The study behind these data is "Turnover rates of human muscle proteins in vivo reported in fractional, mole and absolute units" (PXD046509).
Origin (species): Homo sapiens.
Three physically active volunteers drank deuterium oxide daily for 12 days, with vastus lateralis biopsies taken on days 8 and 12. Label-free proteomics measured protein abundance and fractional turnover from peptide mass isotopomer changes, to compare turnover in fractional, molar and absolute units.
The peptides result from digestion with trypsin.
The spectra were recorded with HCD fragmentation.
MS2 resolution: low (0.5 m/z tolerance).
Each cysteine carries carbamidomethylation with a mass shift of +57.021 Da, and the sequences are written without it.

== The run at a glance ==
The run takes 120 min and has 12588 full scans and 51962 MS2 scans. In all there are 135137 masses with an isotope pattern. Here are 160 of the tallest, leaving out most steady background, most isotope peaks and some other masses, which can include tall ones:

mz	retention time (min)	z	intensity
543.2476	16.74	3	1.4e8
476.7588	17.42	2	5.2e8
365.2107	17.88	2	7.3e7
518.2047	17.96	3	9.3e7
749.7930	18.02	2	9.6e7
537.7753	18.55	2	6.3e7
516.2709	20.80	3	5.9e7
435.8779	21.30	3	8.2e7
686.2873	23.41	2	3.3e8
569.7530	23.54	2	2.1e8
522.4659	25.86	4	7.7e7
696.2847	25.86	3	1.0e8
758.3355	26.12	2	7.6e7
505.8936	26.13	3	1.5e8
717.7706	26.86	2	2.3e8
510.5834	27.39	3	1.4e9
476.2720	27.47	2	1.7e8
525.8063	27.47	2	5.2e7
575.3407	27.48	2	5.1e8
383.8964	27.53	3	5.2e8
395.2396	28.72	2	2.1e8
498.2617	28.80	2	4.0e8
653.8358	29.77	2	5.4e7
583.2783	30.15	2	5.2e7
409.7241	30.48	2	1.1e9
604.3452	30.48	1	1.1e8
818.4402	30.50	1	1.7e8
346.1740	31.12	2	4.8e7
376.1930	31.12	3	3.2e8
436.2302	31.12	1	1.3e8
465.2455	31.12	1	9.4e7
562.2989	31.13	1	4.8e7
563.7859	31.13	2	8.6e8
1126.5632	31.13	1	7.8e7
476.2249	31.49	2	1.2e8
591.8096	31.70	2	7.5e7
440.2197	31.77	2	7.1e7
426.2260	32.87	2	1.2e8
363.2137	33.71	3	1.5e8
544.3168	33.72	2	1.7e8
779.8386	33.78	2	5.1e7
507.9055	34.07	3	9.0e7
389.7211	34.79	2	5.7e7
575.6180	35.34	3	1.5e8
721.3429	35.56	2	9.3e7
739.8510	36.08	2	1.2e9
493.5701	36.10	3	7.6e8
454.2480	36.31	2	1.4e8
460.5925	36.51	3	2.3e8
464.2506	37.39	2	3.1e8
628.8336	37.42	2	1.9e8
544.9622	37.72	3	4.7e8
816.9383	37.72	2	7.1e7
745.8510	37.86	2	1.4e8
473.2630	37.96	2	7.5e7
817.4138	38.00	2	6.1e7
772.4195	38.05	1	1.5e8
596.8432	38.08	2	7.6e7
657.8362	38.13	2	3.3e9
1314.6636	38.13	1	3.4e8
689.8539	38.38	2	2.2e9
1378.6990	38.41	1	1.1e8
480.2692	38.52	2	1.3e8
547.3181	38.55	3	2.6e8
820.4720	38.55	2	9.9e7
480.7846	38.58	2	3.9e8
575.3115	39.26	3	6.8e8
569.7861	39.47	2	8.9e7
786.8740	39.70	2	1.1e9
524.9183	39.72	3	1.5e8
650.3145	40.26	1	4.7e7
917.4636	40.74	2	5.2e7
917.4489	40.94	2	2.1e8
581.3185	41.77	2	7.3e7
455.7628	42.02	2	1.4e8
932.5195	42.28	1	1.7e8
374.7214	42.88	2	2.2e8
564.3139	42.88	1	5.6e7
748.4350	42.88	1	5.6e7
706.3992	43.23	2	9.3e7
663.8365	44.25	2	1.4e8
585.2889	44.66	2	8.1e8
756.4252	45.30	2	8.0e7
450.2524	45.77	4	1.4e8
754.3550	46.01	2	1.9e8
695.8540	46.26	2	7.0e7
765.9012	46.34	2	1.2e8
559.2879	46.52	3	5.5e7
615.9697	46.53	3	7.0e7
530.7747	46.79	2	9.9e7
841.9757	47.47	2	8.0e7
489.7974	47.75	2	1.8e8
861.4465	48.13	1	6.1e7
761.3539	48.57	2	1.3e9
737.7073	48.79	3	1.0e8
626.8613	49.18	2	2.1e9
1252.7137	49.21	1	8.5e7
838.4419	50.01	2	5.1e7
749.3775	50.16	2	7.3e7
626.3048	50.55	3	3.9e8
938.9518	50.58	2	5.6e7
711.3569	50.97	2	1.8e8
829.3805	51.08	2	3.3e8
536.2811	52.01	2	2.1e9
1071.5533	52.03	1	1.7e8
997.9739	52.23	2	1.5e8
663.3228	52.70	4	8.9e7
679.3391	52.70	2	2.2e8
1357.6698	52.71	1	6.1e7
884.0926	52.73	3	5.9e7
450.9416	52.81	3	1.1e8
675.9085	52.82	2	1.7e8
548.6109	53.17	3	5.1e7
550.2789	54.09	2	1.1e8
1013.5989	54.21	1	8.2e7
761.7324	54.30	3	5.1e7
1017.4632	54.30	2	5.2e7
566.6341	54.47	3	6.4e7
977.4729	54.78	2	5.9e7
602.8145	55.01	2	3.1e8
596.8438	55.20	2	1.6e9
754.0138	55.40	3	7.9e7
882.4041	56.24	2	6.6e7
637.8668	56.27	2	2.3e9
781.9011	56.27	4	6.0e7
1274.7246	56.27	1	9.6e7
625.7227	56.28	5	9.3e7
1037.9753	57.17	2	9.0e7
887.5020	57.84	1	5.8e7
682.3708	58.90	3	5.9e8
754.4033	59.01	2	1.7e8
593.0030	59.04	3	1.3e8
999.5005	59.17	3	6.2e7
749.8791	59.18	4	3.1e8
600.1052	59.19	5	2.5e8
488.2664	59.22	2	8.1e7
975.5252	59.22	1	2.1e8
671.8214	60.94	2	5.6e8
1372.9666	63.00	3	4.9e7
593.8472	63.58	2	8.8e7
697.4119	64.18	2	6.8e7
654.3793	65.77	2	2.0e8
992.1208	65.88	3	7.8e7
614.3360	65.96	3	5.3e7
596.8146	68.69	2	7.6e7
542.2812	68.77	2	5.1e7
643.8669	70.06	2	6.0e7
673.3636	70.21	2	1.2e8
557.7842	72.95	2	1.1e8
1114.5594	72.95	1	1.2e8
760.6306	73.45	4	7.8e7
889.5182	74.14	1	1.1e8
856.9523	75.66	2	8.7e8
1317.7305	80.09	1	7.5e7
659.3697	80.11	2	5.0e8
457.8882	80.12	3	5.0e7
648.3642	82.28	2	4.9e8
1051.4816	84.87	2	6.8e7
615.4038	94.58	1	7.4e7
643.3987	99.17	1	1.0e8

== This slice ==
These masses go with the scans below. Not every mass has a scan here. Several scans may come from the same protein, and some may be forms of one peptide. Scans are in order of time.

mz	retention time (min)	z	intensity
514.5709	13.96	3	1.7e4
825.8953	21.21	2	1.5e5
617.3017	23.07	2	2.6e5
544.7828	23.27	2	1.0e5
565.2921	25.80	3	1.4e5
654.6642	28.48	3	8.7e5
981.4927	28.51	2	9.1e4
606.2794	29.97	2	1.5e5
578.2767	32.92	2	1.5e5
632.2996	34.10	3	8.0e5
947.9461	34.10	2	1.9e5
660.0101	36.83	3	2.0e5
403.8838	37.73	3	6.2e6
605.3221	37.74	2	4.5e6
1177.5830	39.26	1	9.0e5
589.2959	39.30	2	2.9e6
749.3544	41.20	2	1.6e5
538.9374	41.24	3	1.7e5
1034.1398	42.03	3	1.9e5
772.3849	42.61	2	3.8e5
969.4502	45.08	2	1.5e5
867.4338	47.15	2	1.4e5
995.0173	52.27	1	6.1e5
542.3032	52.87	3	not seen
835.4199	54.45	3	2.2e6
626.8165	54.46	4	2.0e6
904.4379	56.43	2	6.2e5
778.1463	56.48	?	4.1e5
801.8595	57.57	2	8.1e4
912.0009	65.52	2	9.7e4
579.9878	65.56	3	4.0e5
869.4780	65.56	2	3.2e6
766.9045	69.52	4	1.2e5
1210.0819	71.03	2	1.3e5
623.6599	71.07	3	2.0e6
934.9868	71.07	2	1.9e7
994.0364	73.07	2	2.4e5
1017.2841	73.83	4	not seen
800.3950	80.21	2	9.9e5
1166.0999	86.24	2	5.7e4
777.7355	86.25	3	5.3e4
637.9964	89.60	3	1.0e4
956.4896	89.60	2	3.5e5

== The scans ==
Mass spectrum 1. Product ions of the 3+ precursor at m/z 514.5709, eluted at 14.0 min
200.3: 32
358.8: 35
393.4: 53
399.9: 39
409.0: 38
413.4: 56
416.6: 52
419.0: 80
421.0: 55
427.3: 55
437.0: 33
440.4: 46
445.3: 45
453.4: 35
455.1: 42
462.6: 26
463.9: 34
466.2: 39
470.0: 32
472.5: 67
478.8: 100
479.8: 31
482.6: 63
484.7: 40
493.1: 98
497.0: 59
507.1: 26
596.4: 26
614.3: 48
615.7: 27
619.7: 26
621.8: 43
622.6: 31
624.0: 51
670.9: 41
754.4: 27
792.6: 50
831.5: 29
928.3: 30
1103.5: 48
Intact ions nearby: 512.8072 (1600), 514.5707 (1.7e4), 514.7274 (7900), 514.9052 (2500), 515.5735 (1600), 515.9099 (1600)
Ion assignments: none
Candidate sequences: unassigned

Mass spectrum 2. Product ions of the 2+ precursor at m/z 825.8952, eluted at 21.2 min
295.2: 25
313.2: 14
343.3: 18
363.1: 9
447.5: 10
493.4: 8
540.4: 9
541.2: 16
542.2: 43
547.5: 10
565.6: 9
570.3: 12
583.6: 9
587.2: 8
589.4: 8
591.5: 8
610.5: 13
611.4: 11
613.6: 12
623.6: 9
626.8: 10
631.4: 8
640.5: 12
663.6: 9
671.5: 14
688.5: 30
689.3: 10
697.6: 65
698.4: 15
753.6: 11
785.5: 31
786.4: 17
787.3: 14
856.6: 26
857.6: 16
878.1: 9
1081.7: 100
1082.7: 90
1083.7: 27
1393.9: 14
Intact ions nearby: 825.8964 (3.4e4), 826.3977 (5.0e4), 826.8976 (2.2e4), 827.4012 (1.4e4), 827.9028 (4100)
Ion assignments: 343.3: y3 +PAR; 671.5: y6 +EAQ; 785.5: y8 +GG; 856.6: y9 +A; 1081.7: y11 +PQ; 1393.9: y15; 697.6: y15^2+; 570.3: b7; 688.5: y15-H2O^2+; 786.4: y8 M+1; 857.6: y9 M+1
Candidate sequences:
* EGAPGGTPQAGGEAQPAR: 90%

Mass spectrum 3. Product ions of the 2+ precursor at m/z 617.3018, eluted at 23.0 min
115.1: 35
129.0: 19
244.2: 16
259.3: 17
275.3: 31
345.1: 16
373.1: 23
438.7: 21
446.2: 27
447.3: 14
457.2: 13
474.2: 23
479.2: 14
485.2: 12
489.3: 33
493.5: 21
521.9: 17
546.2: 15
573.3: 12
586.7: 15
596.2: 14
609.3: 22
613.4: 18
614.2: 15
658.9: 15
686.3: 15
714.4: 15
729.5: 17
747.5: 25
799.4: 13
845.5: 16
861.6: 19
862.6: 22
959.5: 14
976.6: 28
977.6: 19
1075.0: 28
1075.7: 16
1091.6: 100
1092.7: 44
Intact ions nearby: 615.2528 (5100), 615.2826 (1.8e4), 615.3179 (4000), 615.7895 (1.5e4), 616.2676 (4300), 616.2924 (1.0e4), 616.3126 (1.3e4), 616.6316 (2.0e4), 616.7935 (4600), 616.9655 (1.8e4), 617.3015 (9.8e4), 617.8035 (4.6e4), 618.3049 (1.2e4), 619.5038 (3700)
Ion assignments: 275.3: y2 +KK; 747.5: y6; 861.6: y7 +N; 976.6: y8 +D; 1091.6: y9 +D; 373.1: b3 +[Carbamyl]-VDD; 729.5: y6-H2O; 115.1: a1; 345.1: a3; 959.5: b8 or y8-NH3; 977.6: y8 M+1; 1092.7: y9 M+1
Candidate sequences:
* [Carbamyl]-VDDNEETIKK: 90%

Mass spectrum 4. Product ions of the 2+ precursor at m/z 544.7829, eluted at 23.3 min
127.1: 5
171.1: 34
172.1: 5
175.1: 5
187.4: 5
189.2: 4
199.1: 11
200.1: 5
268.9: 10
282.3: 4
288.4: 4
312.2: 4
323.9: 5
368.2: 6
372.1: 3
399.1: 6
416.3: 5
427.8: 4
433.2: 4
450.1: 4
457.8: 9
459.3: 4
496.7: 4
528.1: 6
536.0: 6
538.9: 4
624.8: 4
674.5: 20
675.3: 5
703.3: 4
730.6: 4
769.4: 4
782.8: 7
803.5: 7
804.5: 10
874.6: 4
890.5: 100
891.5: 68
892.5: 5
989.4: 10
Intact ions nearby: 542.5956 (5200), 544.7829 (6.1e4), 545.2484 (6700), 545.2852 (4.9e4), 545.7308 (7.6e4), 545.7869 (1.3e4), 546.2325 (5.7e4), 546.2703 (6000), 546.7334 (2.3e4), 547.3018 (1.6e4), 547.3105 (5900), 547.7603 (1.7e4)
Ion assignments: 175.1: y1 +R; 288.4: y2 +L; 416.3: y3 +Q; 674.5: y5 +EE; 803.5: y6 +E; 890.5: y7 +S; 989.4: y8 +V; 199.1: b2 +VV; 171.1: a2; 536.0: p-H2O^2+; 675.3: y5 M+1; 891.5: y7 M+1
Candidate sequences:
* VVSEEEQLR: 99%

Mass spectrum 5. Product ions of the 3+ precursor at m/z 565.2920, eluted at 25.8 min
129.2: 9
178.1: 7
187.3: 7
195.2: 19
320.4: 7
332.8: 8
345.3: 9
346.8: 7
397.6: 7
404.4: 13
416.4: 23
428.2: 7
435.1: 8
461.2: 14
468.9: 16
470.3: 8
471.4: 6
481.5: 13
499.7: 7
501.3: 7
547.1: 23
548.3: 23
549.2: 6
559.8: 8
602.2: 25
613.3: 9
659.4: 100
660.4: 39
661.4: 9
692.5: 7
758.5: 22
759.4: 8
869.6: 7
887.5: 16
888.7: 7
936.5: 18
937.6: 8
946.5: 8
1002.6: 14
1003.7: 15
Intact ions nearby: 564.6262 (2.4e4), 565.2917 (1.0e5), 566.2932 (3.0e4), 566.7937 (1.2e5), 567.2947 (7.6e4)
Ion assignments: 461.2: y4; 548.3: y5 +S; 659.4: y13^2+; 887.5: b8-H2O; 1002.6: y10 or b9; 549.2: y5 M+1
Candidate sequences:
* YGRSEVNVPGSSSKAR: 75%

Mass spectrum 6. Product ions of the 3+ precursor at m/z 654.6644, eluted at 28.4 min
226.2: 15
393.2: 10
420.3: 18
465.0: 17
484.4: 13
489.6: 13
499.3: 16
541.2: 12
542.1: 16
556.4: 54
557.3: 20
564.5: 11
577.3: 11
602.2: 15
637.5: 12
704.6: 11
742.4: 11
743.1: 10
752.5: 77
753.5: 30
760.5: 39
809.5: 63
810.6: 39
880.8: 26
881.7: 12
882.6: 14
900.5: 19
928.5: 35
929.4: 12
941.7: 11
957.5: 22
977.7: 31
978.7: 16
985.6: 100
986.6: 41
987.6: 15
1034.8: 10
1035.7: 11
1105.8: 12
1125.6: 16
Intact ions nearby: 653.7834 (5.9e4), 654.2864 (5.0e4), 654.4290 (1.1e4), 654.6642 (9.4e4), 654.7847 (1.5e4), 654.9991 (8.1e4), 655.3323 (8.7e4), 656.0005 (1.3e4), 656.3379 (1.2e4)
Ion assignments: 499.3: y5; 556.4: y6 +G; 752.5: y8 +PV; 809.5: y9 +G; 880.8: y10 +A; 977.7: y11 +P; 489.6: y11^2+; 1034.8: y12 +G; 1105.8: y13 +A; 760.5: b8; 928.5: b10 +PA; 465.0: b10^2+; 985.6: b11 +G; 542.1: b12^2+ +P; 577.3: b13^2+ +A; 637.5: y7-H2O; 742.4: b8-H2O; 484.4: b11-H2O^2+; 602.2: y14^2+ or b6; 900.5: a10 or y20-H2O^2+; 557.3: y6 M+1; 753.5: y8 M+1; 810.6: y9 M+1; 881.7: y10 M+1; 929.4: b10 M+1; 978.7: y11 M+1; 986.6: b11 M+1
Candidate sequences:
* SGDRGETGPAGPAGPVGPVGAR: 90%

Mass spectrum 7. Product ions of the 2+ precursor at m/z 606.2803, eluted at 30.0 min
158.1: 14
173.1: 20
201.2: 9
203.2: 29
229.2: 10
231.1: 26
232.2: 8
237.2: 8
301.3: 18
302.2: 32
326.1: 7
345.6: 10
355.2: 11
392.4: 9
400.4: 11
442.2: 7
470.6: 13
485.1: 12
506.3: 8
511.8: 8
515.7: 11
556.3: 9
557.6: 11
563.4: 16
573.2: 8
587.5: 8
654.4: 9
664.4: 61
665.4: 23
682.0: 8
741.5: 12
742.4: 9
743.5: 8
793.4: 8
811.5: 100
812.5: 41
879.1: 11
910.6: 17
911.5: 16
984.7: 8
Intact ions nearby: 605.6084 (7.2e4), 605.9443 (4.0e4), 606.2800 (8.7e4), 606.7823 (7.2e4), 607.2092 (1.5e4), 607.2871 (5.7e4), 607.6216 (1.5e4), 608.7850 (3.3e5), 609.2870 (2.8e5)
Ion assignments: 563.4: y5; 664.4: y6 +T; 811.5: y7 +F; 910.6: y8 +V; 173.1: b2 +GD; 302.2: b3 +E; 158.1: y1-NH3; 665.4: y6 M+1; 812.5: y7 M+1
Candidate sequences:
* GDEVFTTTEGR: 99%

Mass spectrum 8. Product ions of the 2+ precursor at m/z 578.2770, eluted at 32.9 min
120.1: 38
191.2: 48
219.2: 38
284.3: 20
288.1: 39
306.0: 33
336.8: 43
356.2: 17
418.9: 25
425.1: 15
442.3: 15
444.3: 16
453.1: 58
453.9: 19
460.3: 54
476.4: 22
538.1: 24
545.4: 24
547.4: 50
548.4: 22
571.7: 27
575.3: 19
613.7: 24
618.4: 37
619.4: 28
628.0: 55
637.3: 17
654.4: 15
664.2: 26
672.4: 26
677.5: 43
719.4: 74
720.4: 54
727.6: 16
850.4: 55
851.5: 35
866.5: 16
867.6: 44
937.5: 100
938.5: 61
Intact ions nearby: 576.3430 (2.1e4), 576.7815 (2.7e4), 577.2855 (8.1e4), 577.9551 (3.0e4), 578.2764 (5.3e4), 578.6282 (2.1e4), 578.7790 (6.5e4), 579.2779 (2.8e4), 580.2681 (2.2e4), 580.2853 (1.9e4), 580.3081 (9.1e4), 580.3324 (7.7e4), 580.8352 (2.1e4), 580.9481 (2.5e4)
Ion assignments: 476.4: y4; 547.4: y5 +A; 618.4: y6 +A; 719.4: y7 +T; 850.4: y8 +M; 937.5: y9 +S; 219.2: b2 +AF; 191.2: a2; 120.1: immonium F; 548.4: y5 M+1; 851.5: y8 M+1; 938.5: y9 M+1
Candidate sequences:
* AFSMTAAETAR: 99%

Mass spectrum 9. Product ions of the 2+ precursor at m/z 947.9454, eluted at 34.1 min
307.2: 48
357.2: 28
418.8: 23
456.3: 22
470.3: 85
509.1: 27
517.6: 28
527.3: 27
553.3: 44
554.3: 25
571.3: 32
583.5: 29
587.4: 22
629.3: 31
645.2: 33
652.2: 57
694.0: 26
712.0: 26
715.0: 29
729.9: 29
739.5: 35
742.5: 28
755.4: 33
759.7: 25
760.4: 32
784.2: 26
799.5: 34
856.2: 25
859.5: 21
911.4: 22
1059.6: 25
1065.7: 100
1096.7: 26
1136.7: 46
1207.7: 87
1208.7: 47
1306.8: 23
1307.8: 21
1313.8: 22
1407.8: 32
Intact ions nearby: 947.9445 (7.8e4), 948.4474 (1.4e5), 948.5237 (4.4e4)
Ion assignments: 307.2: y2 +CK; 470.3: y3 +Y; 583.5: y4 +I; 799.5: y6 +SE; 1065.7: y8 +HE; 1136.7: y9 +A; 1207.7: y10 +A; 1306.8: y11 +V; 1407.8: y12 +T; 856.2: y15^2+ +DST; 1096.7: b11; 911.4: y7-NH3; 571.3: b6-H2O; 1208.7: y10 M+1; 1307.8: y11 M+1
Candidate sequences:
* ALDSTTVAAHESEIYCK: 99%

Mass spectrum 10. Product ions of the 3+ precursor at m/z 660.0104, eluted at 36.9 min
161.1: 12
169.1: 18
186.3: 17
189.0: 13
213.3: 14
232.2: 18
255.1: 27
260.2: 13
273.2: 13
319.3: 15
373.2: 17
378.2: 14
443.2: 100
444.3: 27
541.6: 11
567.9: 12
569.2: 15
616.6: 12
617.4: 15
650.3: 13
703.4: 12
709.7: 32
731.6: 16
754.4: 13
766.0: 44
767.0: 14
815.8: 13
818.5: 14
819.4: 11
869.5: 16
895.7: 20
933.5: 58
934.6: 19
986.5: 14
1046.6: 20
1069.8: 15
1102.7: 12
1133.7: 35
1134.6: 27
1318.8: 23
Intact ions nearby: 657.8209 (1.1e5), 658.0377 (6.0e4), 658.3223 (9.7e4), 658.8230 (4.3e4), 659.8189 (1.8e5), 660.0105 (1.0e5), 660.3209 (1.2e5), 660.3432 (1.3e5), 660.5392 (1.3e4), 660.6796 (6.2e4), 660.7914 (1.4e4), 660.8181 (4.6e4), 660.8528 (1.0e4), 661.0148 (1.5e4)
Ion assignments: 319.3: y3 +TAK; 273.2: y5^2+ +II; 731.6: y7 +DA; 1102.7: y10 +ENK; 1318.8: y12 +SE; 709.7: y13^2+ +V; 766.0: y14^2+ +L; 815.8: y15^2+ +V; 895.7: y16^2+ +C; 189.0: b2 +ST; 161.1: a2; 616.6: y6 or y11^2+
Candidate sequences:
* STCVLVSEENKDAIITAK: 99%

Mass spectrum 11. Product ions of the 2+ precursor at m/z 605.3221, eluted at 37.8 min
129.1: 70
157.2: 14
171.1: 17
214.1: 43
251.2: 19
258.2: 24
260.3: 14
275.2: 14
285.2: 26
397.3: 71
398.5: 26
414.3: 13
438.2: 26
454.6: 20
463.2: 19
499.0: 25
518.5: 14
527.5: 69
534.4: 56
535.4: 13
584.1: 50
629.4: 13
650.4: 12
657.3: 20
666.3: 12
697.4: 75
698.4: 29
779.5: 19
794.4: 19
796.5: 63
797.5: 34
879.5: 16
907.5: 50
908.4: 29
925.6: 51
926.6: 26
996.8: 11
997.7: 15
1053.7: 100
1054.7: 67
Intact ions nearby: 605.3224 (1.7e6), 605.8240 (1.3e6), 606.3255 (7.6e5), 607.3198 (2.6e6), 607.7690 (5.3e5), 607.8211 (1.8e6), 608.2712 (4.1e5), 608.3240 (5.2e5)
Ion assignments: 260.3: y2 +LK; 397.3: y3 +H; 534.4: y4 +H; 697.4: y5 +Y; 796.5: y6 +V; 925.6: y7 +E; 463.2: y7^2+; 499.0: y8^2+ +A; 1053.7: y9 +G; 527.5: y9^2+; 157.2: b1 +[Carbamyl]-I; 214.1: b2 +G; 285.2: b3 +A; 414.3: b4 +E; 779.5: y6-NH3; 518.5: y9-H2O^2+; 129.1: a1; 535.4: y4 M+1; 698.4: y5 M+1; 797.5: y6 M+1; 926.6: y7 M+1; 1054.7: y9 M+1
Candidate sequences:
* [Carbamyl]-IGAEVYHHLK: 85%

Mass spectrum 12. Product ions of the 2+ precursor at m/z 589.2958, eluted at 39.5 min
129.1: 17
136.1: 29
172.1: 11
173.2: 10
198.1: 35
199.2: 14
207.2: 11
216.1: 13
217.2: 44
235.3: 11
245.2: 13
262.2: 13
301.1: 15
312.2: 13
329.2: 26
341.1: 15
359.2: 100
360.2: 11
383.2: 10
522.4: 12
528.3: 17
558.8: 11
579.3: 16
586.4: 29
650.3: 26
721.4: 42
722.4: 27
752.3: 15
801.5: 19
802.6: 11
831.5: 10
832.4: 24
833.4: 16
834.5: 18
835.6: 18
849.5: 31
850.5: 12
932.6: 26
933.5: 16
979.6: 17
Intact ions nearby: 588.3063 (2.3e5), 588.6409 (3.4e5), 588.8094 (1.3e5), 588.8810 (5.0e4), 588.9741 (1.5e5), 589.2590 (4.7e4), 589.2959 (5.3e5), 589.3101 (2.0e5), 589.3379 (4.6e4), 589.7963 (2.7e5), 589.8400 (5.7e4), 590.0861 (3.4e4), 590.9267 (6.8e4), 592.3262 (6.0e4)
Ion assignments: 262.2: y2 +DK; 359.2: y3 +P; 522.4: y4 +Y; 579.3: y5 +G; 650.3: y6 +A; 721.4: y7 +A; 849.5: y8 +Q; 216.1: b2 +[Carbamyl]-TA; 329.2: b3 +I; 528.3: b5 +QA; 129.1: y1-H2O; 245.2: y2-NH3; 832.4: y8-NH3; 198.1: b2-H2O; 301.1: a3; 136.1: immonium Y; 360.2: y3 M+1; 833.4: y8-NH3 M+1; 850.5: y8 M+1
Candidate sequences:
* [Carbamyl]-TAIQAAGYPDK: 85%

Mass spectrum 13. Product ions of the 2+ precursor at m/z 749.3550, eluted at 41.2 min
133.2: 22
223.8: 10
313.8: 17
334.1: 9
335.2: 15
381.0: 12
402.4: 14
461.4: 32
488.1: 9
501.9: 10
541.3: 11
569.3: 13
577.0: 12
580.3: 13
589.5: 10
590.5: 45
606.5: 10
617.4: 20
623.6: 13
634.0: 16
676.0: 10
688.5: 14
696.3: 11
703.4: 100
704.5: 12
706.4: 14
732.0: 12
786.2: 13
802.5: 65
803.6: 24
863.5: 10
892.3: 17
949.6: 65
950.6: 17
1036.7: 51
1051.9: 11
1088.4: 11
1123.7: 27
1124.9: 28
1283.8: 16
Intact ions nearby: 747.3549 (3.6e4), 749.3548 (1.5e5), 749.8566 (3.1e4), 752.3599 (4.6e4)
Ion assignments: 461.4: y4; 590.5: y5 +E; 703.4: y6 +I; 802.5: y7 +V; 949.6: y8 +F; 1036.7: y9 +S; 1123.7: y10 +S; 1283.8: y11 +C; 696.3: b6; 704.5: y6 M+1; 803.6: y7 M+1; 950.6: y8 M+1
Candidate sequences:
* VDCSSFVIESAQR: 99%

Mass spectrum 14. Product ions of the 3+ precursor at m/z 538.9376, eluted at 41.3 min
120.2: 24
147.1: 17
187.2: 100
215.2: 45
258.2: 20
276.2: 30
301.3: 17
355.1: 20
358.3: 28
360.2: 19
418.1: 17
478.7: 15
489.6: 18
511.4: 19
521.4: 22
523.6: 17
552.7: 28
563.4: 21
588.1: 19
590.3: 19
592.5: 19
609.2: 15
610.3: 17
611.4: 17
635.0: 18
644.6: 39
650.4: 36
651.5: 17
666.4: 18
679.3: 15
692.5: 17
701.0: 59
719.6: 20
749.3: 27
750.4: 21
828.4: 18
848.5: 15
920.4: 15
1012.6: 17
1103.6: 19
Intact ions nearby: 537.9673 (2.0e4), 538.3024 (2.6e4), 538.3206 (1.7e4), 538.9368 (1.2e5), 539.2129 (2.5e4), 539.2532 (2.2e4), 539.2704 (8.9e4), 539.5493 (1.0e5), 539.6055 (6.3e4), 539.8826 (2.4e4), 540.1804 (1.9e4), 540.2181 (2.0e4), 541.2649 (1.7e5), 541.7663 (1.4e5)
Ion assignments: 147.1: y1 +K; 276.2: y2 +E; 650.4: y6; 1103.6: y10; 552.7: y10^2+; 609.2: y11^2+ +L; 644.6: y12^2+ +A; 701.0: y13^2+ +L; 215.2: b2 +TL; 258.2: y2-H2O; 848.5: b8-H2O; 187.2: a2; 651.5: y6 M+1
Candidate sequences:
* TLLALGCHVGMADEK: 99%

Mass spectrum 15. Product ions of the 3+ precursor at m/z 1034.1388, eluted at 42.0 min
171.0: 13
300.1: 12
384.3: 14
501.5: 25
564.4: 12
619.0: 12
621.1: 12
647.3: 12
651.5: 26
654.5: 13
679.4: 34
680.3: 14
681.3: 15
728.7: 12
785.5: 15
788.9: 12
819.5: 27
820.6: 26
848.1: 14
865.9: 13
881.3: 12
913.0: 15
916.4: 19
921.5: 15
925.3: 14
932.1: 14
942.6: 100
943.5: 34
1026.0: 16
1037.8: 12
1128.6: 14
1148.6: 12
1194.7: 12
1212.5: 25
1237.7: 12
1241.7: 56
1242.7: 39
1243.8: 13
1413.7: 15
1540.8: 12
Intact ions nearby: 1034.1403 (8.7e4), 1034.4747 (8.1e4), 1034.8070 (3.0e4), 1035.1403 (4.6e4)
Ion assignments: 942.6: y10; 1128.6: y12 +GE; 1241.7: y13 +P[Oxidation]; 1540.8: y16 +P[Oxidation]GE; 819.5: y17^2+ +P; 848.1: y18^2+ +G; 679.4: b8; 865.9: b19^2+; 921.5: b20-H2O^2+; 651.5: a8; 171.0: b2 or b4^2+; 680.3: b8 M+1; 943.5: y10 M+1; 1242.7: y13 M+1
Candidate sequences:
* GLP[Oxidation]GPP[Oxidation]GAP[Oxidation]GPQGFQGPP[Oxidation]GEP[Oxidation]GEP[Oxidation]GASGPMGPR: 20%
* GLP[Oxidation]GPP[Oxidation]GAP[Oxidation]GPQGFQGPP[Oxidation]GEP[Oxidation]GEPGASGPM[Oxidation]GPR: 15%

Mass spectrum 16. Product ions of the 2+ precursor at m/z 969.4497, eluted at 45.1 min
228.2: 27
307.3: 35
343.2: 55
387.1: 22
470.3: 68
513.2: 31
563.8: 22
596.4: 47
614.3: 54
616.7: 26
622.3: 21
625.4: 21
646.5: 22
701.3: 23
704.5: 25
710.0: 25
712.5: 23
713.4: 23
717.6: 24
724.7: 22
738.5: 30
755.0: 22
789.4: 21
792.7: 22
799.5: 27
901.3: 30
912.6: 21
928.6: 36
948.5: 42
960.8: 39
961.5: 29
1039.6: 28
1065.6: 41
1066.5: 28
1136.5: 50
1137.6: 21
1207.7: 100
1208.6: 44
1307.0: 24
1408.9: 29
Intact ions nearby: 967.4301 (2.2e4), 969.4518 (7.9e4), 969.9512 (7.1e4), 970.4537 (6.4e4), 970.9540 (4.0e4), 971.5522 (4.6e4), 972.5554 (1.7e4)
Compared with scan 9, this peptide measures about 43.01 Da heavier. Shared peaks include scan 9's y2, y3, y6, y8, y9 and y10.
Ion assignments: 307.3: y2 +CK; 470.3: y3 +Y; 712.5: y5 +EI; 799.5: y6 +S; 928.6: y7 +E; 1065.6: y8 +H; 1136.5: y9 +A; 1207.7: y10 +A; 704.5: y12^2+ +TV; 755.0: y13^2+ +T; 912.6: y16^2+ +LDS; 228.2: b2 +[Carbamyl]-AL; 343.2: b3 +D; 614.3: b6-H2O; 713.4: b7-H2O; 960.8: p-H2O^2+; 1066.5: y8 M+1; 1137.6: y9 M+1; 1208.6: y10 M+1
Candidate sequences:
* [Carbamyl]-ALDSTTVAAHESEIYCK: 85%

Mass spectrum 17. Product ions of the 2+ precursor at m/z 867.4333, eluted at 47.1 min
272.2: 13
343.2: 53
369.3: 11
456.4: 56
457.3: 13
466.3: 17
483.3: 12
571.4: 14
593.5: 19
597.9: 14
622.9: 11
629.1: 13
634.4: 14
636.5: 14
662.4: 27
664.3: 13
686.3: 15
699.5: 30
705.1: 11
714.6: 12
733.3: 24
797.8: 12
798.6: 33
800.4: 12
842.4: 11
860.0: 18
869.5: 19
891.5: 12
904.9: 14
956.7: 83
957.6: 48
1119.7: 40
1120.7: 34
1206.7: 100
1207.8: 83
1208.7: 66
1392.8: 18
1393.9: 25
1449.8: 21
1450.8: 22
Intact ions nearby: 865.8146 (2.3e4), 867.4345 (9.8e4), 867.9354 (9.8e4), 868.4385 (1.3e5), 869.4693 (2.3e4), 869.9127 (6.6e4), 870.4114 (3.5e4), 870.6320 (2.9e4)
Ion assignments: 343.2: y3 +PAR; 456.4: y4 +I; 571.4: y5 +D; 699.5: y6 +Q; 798.6: y7 +V; 869.5: y8 +A; 956.7: y9 +S; 1119.7: y10 +Y; 1206.7: y11 +S; 1392.8: y12 +W; 1449.8: y13 +G; 457.3: y4 M+1; 957.6: y9 M+1; 1120.7: y10 M+1; 1207.8: y11 M+1; 1450.8: y13 M+1
Candidate sequences:
* VGQGWSYSAVQDIPAR: 99%

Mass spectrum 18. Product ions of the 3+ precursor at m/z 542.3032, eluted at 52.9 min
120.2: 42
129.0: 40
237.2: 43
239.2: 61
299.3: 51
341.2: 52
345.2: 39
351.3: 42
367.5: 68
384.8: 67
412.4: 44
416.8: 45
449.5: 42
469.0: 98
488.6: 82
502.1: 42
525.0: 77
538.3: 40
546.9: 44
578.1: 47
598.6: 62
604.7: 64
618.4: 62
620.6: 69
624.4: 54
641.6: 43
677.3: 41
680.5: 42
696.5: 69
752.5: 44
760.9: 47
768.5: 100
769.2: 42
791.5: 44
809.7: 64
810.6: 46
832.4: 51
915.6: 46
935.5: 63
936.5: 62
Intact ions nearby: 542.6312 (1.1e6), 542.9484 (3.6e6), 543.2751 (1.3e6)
Ion assignments: none
Candidate sequences: none found

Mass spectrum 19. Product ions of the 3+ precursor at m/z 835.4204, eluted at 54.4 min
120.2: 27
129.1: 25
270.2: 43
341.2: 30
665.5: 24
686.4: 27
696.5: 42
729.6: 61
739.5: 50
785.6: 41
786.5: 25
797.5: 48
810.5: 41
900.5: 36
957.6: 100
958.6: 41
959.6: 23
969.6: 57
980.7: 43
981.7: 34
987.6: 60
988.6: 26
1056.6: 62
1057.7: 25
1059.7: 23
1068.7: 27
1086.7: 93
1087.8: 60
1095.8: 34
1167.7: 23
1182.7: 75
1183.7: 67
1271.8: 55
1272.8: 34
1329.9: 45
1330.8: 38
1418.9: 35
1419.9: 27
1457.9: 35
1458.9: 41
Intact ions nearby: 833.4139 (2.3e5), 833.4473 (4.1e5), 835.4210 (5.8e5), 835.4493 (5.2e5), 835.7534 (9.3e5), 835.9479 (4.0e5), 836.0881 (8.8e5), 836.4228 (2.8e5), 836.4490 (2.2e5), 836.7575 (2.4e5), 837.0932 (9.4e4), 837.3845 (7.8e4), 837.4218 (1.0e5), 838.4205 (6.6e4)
Ion assignments: 696.5: y6; 797.5: y7 +T; 957.6: y8 +C; 1056.6: y9 +V; 1271.8: y11 +SQ; 1418.9: y12 +F; 686.4: b7; 785.6: b8 +V; 900.5: b9 +D; 987.6: b10 +S; 1086.7: b11 +V; 129.1: y1-H2O; 1167.7: y10-NH3; 969.6: b10-H2O; 1068.7: b11-H2O; 120.2: immonium F; 786.5: b8 M+1; 958.6: y8 M+1; 988.6: b10 M+1; 1057.7: y9 M+1; 1272.8: y11 M+1; 1419.9: y12 M+1
Candidate sequences:
* KVNAEGSVDSVFSQVCTHLDALK: 99%

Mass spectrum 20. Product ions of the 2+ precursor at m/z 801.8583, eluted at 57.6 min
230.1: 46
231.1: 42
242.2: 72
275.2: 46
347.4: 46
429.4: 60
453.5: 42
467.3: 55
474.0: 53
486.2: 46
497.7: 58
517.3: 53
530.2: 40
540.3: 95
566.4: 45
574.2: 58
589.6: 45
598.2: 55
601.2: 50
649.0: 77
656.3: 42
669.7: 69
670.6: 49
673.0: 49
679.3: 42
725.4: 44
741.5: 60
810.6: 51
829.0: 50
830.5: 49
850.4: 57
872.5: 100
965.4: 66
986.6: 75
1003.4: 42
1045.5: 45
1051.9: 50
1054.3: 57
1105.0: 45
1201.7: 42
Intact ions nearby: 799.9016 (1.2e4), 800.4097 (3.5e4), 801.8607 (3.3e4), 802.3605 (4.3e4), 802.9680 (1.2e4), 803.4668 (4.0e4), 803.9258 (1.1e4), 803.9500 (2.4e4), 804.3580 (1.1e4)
Ion assignments: 275.2: y2 +QK; 741.5: y6; 872.5: y7 +M; 1201.7: y10 +SEI; 601.2: y10^2+ or b6-NH3
Candidate sequences:
* DDGNSEIMGYFVQK: 90%

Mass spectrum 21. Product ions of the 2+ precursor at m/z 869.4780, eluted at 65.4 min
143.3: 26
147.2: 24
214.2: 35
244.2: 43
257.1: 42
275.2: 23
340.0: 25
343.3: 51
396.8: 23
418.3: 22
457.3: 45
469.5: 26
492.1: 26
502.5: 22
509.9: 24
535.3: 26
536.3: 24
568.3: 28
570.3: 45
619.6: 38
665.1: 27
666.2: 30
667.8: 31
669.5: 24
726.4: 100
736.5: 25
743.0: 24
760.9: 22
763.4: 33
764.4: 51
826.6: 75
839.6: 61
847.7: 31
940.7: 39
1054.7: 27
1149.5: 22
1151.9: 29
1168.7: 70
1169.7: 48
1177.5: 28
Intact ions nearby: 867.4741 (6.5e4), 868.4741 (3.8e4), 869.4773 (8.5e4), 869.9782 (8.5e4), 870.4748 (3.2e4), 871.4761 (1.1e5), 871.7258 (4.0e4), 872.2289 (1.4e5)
Ion assignments: 147.2: y1 +K; 275.2: y2 +Q; 669.5: y6; 726.4: y7 +G; 839.6: y8 +L; 940.7: y9 +T; 1054.7: y10 +N; 1168.7: y11 +N; 763.4: y14^2+ +ENI; 214.2: b2 +[Carbamyl]-AV; 343.3: b3 +E; 457.3: b4 +N; 570.3: b5 +I; 1169.7: y11 M+1
Candidate sequences:
* [Carbamyl]-AVENINNTLGPALLQK: 90%

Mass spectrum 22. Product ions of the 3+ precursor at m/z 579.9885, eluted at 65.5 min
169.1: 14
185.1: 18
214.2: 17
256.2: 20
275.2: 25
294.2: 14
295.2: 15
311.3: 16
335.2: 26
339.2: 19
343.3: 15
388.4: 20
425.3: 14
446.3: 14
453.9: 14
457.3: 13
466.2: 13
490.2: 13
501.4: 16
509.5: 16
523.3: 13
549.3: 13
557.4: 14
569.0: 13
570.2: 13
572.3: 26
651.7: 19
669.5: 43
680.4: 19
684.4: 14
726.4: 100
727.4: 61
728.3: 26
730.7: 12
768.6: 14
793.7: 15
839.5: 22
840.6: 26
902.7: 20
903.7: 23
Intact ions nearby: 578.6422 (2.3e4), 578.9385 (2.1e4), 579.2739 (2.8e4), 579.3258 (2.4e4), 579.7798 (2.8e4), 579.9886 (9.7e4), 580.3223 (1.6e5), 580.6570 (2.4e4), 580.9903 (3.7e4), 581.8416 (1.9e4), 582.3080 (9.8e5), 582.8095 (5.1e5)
The same neutral mass as scan 21, in a different charge state and at about the same time. The peaks in common include scan 21's b2, b3, b4, y2, y6, y7 and y8.
Ion assignments: 275.2: y2 +QK; 388.4: y3 +L; 501.4: y4 +L; 572.3: y5 +A; 669.5: y6 +P; 335.2: y6^2+; 726.4: y7 +G; 839.5: y8 +L; 214.2: b2 +[Carbamyl]-AV; 343.3: b3 +E; 457.3: b4 +N; 684.4: b6 +IN; 727.4: y7 M+1
Candidate sequences:
* [Carbamyl]-AVENINNTLGPALLQK: 85%

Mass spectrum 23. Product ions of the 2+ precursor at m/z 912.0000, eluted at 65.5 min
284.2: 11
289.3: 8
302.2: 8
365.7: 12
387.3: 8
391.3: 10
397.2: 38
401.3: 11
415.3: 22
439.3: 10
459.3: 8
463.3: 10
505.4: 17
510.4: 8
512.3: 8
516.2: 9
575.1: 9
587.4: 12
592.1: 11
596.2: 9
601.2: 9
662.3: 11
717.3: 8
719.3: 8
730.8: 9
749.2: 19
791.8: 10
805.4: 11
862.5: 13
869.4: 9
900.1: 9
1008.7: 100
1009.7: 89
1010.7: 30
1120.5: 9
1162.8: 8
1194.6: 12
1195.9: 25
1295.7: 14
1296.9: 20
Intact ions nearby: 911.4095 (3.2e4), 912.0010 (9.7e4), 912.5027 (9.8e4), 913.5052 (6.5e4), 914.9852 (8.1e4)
Ion assignments: 717.3: y6; 1008.7: y9 +PPP; 1194.6: y11 +GE; 1295.7: y12 +T; 415.3: b4; 397.2: b4-H2O; 510.4: b5-H2O; 387.3: a4
Candidate sequences:
* LDVSITGEPPPVATWLK: 90%

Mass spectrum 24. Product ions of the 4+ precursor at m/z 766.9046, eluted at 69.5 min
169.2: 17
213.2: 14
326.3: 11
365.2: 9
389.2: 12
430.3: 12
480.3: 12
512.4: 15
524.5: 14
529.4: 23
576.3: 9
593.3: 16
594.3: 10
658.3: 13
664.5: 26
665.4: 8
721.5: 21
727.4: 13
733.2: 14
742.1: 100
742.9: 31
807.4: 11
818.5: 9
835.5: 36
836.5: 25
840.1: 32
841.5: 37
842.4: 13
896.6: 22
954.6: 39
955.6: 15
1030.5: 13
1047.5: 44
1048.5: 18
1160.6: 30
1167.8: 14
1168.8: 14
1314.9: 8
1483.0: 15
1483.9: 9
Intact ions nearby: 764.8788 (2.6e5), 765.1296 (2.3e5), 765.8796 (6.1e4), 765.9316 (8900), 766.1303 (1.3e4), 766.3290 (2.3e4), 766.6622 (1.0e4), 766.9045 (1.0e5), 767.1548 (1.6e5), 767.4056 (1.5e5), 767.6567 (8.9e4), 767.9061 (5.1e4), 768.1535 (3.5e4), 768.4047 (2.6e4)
Ion assignments: 389.2: y4; 727.4: y8; 841.5: y9 +N; 954.6: y10 +I; 1167.8: y12 +NV; 1314.9: y13 +F; 658.3: y13^2+; 742.1: y15^2+ +PA; 840.1: y17^2+ +PV; 896.6: y18^2+ +L; 365.2: b3 +[Carbamyl]-HIA; 480.3: b4 +D; 593.3: b5 +L; 664.5: b6 +A; 721.5: b7 +G; 835.5: b8 +N; 1047.5: b10 +PD; 524.5: b10^2+; 1160.6: b11 +L; 1030.5: b10-NH3; 665.4: b6 M+1; 836.5: b8 M+1; 842.4: y9 M+1; 955.6: y10 M+1; 1048.5: b10 M+1
Candidate sequences:
* [Carbamyl]-HIADLAGNPDLILPVPAFNVINGGSHAGNK: 70%

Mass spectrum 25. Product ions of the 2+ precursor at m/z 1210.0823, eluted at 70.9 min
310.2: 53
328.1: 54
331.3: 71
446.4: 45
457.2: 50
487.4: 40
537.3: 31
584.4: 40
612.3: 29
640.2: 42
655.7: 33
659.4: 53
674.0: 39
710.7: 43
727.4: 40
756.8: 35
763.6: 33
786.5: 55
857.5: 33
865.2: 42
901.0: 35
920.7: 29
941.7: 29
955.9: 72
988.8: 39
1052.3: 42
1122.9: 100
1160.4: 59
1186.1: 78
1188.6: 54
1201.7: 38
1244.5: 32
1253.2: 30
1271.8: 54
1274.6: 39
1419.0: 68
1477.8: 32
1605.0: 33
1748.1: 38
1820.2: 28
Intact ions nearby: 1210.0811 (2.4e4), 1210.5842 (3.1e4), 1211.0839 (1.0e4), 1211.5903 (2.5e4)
Ion assignments: 331.3: y3 +ALK; 446.4: y4 +D; 1271.8: y11; 1419.0: y12 +F; 1605.0: y14 +SV; 328.1: b3 +[Carbamyl]-VNA; 457.2: b4 +E; 310.2: b3-H2O; 584.4: b6-NH3
Candidate sequences:
* [Carbamyl]-VNAEGSVDSVFSQVCTHLDALK: 35%

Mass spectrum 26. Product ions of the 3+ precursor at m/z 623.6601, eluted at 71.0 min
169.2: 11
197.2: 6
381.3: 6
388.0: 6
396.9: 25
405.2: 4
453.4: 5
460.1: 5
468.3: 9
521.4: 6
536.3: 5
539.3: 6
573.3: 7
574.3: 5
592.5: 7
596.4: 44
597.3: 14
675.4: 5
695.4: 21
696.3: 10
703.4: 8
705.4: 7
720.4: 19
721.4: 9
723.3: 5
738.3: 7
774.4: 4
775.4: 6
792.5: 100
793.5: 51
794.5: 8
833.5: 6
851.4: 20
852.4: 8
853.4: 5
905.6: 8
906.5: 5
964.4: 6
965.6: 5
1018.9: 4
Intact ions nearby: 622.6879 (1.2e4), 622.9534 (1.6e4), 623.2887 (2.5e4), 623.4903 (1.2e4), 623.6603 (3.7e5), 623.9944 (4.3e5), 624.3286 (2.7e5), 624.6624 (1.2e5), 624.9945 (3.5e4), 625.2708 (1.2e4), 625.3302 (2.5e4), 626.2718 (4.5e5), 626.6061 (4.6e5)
Ion assignments: 381.3: y3 +SFK; 468.3: y4 +S; 596.4: y6 +GA; 695.4: y7 +V; 792.5: y8 +P; 396.9: y8^2+; 905.6: y9 +L; 453.4: y9^2+; 573.3: b5; 720.4: b6 +F; 851.4: b7 +M; 964.4: b8 +I; 775.4: y8-NH3; 703.4: b6-NH3; 833.5: b7-H2O; 597.3: y6 M+1; 696.3: y7 M+1; 721.4: b6 M+1; 793.5: y8 M+1; 852.4: b7 M+1; 906.5: y9 M+1; 965.6: b8 M+1
Candidate sequences:
* LAMQEFMILPVGASSFK: 99%

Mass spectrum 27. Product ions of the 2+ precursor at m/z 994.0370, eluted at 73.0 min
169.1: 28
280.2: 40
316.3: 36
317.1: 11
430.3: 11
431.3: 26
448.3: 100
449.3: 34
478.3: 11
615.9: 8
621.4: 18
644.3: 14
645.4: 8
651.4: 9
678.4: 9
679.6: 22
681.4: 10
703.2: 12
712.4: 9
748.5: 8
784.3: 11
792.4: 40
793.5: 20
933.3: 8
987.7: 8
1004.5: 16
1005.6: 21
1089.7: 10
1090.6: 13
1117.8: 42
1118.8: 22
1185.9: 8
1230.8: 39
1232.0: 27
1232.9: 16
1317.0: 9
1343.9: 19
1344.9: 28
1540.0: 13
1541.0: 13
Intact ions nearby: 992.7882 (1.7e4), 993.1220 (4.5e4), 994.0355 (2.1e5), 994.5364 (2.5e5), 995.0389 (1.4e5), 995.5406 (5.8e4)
Ion assignments: 280.2: y2 +FN; 448.3: y4 +PA; 644.3: y6 +PV; 621.4: b6; 678.4: b7 +G; 792.4: b8 +N; 1004.5: b10 +PD; 1117.8: b11 +L; 1230.8: b12 +I; 615.9: b12^2+; 1343.9: b13 +L; 1540.0: b15 +PV; 430.3: y4-H2O; 431.3: y4-NH3; 987.7: b10-NH3; 1089.7: a11; 449.3: y4 M+1; 793.5: b8 M+1; 1118.8: b11 M+1; 1232.0: b12 M+1; 1541.0: b15 M+1
Candidate sequences:
* HIADLAGNPDLILPVPAFN: 99%

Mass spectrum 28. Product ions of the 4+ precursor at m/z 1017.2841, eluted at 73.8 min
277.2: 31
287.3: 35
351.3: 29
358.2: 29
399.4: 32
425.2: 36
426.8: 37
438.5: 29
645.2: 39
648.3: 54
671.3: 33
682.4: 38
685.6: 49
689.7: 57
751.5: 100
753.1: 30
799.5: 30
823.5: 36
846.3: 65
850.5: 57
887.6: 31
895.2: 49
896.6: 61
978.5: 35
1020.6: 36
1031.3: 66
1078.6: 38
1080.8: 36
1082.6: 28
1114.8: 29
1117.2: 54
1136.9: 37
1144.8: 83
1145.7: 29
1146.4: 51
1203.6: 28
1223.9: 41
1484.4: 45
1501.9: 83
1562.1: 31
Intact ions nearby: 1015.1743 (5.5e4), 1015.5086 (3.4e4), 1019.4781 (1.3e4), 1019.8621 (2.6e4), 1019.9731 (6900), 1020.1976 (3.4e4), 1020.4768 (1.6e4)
Ion assignments: 277.2: y4^2+; 850.5: y7 +PEA; 978.5: y8 +K; 1501.9: y13; 751.5: y13^2+; 1031.3: y19^2+; 1144.8: y22^2+ +GGL
Candidate sequences:
* LLYECNPVAYIIEQAGGLATTGTQPVLDVKPEAIHQR isolated at M+1: 60%

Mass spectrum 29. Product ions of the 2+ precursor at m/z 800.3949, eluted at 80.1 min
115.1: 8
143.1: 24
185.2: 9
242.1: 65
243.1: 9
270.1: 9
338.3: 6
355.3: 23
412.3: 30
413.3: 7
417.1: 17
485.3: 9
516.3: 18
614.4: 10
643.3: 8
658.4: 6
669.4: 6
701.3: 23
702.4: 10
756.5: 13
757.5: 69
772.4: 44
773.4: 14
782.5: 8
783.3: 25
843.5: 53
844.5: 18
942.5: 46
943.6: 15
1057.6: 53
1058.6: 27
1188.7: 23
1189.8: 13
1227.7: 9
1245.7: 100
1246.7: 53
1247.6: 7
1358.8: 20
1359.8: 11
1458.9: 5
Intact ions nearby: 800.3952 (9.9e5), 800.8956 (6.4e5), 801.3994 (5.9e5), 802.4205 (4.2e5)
Ion assignments: 338.3: y2 +YR; 485.3: y3 +F; 614.4: y4 +E; 701.3: y5 +S; 772.4: y6 +A; 843.5: y7 +A; 942.5: y8 +V; 1057.6: y9 +D; 1188.7: y10 +M; 1245.7: y11 +G; 1358.8: y12 +I; 143.1: b1 +[Carbamyl]-V; 242.1: b2 +V; 355.3: b3 +I; 412.3: b4 +G; 658.4: b6 +MD; 757.5: b7 +V; 1227.7: y11-H2O; 115.1: a1; 413.3: b4 M+1; 702.4: y5 M+1; 773.4: y6 M+1; 844.5: y7 M+1; 943.6: y8 M+1; 1058.6: y9 M+1; 1189.8: y10 M+1; 1246.7: y11 M+1; 1359.8: y12 M+1
Candidate sequences:
* [Carbamyl]-VVIGMDVAASEFYR: 90%

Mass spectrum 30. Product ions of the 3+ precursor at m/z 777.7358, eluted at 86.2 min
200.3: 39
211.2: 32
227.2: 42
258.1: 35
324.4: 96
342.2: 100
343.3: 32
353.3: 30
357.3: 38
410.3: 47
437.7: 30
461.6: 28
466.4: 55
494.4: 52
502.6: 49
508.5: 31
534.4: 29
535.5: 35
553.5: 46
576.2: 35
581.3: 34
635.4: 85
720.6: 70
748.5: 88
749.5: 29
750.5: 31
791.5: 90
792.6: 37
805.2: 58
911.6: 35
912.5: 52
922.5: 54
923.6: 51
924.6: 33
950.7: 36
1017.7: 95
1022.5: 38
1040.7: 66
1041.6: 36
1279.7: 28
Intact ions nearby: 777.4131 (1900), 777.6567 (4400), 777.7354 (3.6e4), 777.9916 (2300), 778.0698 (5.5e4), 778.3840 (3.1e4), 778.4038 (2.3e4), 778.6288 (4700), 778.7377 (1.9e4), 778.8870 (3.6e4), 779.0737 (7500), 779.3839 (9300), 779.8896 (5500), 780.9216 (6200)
Ion assignments: 534.4: y4; 635.4: y5 +T; 748.5: y6 +L; 911.6: y7 +Y; 1040.7: y8 +E; 805.2: y13^2+; 353.3: b3 +[Carbamyl]-VPL; 466.4: b4 +I; 749.5: y6 M+1; 1041.6: y8 M+1
Candidate sequences:
* [Carbamyl]-VPLILGSPEDVQEYLTCVQK: 35%

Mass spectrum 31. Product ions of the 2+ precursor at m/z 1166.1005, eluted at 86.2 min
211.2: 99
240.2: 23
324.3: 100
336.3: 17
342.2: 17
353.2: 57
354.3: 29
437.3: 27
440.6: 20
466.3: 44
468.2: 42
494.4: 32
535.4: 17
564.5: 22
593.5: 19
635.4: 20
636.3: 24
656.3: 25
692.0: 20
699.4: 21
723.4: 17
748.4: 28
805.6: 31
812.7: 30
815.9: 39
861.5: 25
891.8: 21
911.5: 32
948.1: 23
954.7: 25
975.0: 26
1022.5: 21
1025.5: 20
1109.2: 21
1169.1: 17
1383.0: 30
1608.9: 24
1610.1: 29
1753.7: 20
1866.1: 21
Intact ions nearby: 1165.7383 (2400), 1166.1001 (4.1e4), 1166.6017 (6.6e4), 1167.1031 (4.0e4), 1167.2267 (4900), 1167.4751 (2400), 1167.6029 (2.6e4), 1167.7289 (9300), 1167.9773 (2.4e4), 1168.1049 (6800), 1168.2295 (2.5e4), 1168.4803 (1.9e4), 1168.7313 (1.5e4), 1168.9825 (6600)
Ion assignments: 635.4: y5; 748.4: y6 +L; 911.5: y7 +Y; 1383.0: y11; 692.0: y11^2+; 1608.9: y13 +PE; 1866.1: y16 +LGS; 240.2: b2 +[Carbamyl]-VP; 353.2: b3 +L; 466.3: b4 +I; 636.3: b6 +LG; 723.4: b7 +S; 1022.5: y8-H2O; 336.3: b3-NH3; 1610.1: y13 M+1
Candidate sequences:
* [Carbamyl]-VPLILGSPEDVQEYLTCVQK: 40%

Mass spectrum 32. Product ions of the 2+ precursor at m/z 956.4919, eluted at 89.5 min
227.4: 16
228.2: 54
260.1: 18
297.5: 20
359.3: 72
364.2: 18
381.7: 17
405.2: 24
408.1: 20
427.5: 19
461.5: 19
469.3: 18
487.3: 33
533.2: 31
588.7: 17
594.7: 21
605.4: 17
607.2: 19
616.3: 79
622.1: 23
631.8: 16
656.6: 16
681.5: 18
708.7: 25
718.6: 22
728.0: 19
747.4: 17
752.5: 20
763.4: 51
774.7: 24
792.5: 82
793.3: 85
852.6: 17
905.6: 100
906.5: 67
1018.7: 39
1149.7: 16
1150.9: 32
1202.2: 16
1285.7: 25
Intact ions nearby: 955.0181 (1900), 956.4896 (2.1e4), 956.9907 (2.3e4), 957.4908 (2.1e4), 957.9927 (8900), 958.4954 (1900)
Against scan 26, this peptide measures about 43.01 Da heavier. Shared peaks include scan 26's y8 and y9. Shifted by that mass: scan 26's b5 to 616.3, b6 to 763.4.
Ion assignments: 792.5: y8; 905.6: y9 +L; 1018.7: y10 +I; 1149.7: y11 +M; 228.2: b2 +[Carbamyl]-LA; 359.3: b3 +M; 487.3: b4 +Q; 616.3: b5 +E; 763.4: b6 +F; 364.2: y3-NH3; 469.3: b4-H2O; 906.5: y9 M+1
Candidate sequences:
* [Carbamyl]-LAMQEFMILPVGASSFK: 90%

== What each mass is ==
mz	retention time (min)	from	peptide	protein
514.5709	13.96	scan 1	no label	-
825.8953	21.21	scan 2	EGAPGGTPQAGGEAQPAR	RYR1
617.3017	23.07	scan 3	[Carbamyl]-VDDNEETIKK	AK1
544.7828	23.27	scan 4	VVSEEEQLR	RYR1
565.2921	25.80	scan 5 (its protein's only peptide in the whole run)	YGRSEVNVPGSSSKAR (uncertain)	BBIP1, if the peptide is right (rests on one peptide)
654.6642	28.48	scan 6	SGDRGETGPAGPAGPVGPVGAR	COL1A1
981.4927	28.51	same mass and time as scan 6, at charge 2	SGDRGETGPAGPAGPVGPVGAR	COL1A1
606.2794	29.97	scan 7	GDEVFTTTEGR	MYBPC2
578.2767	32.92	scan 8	AFSMTAAETAR	RYR1
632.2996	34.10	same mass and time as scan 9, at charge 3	ALDSTTVAAHESEIYCK	CSRP3
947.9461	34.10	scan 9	ALDSTTVAAHESEIYCK	CSRP3
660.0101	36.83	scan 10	STCVLVSEENKDAIITAK	FBP2
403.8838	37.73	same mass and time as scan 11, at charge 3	[Carbamyl]-IGAEVYHHLK	ENO3
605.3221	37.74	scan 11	[Carbamyl]-IGAEVYHHLK	ENO3
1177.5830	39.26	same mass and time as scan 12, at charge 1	[Carbamyl]-TAIQAAGYPDK	ENO3
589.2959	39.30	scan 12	[Carbamyl]-TAIQAAGYPDK	ENO3
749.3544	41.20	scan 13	VDCSSFVIESAQR	MYBPC2
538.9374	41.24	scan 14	TLLALGCHVGMADEK	RYR1
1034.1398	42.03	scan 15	GLP[Oxidation]GPP[Oxidation]GAP[Oxidation]GPQGFQGPP[Oxidation]GEP[Oxidation]GEP[Oxidation]GASGPMGPR (only a guess)	COL1A1, if the peptide is right
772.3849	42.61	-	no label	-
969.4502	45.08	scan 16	[Carbamyl]-ALDSTTVAAHESEIYCK	CSRP3
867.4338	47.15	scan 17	VGQGWSYSAVQDIPAR	RYR1
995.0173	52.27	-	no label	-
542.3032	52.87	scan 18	no label	-
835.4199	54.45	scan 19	KVNAEGSVDSVFSQVCTHLDALK	AK1
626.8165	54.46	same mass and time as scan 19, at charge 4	KVNAEGSVDSVFSQVCTHLDALK	AK1
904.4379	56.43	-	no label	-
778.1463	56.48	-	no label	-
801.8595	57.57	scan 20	DDGNSEIMGYFVQK	MYBPC2
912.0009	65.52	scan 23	LDVSITGEPPPVATWLK	MYBPC2
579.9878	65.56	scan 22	[Carbamyl]-AVENINNTLGPALLQK	ENO3
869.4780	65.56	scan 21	[Carbamyl]-AVENINNTLGPALLQK	ENO3
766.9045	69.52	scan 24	[Carbamyl]-HIADLAGNPDLILPVPAFNVINGGSHAGNK (uncertain)	ENO3, if the peptide is right
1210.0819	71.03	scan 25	[Carbamyl]-VNAEGSVDSVFSQVCTHLDALK (only a guess)	AK1, if the peptide is right
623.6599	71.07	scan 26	LAMQEFMILPVGASSFK	ENO3
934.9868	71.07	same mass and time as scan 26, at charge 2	LAMQEFMILPVGASSFK	ENO3
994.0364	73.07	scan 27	HIADLAGNPDLILPVPAFN	ENO3
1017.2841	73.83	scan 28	LLYECNPVAYIIEQAGGLATTGTQPVLDVKPEAIHQR isolated at M+1 (uncertain)	FBP2, if the peptide is right
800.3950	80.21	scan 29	[Carbamyl]-VVIGMDVAASEFYR	ENO3
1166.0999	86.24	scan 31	[Carbamyl]-VPLILGSPEDVQEYLTCVQK (only a guess)	FBP2, if the peptide is right
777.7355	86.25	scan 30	[Carbamyl]-VPLILGSPEDVQEYLTCVQK (only a guess)	FBP2, if the peptide is right
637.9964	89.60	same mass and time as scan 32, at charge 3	[Carbamyl]-LAMQEFMILPVGASSFK	ENO3
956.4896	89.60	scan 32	[Carbamyl]-LAMQEFMILPVGASSFK	ENO3

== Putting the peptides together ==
- Scans 2, 4, 8, 14 and 17: 5 peptides of Ryanodine receptor 1 (RYR1, P21817). These scans cover residues 930-944, 1000-1015, 1354-1371, 1983-1993 and 3372-3380 of its 5038 residues.
- Scans 3 and 19: 2 peptides of Adenylate kinase isoenzyme 1 (AK1, P00568). These scans cover residues 139-148 and 172-194 of its 194 residues. Scan 25 may belong here too.
- Scans 7, 13, 20 and 23: 4 peptides of Myosin-binding protein C, fast-type (MYBPC2, Q14324). These scans cover residues 564-591, 598-610 and 958-971 of its 1141 residues.
- Scans 11, 12, 21, 22, 26, 27, 29 and 32: 6 peptides of Beta-enolase (ENO3, P13929). These scans cover residues 65-80, 133-151, 163-179, 184-193 and 229-253 of its 434 residues. Scan 24 may belong here too.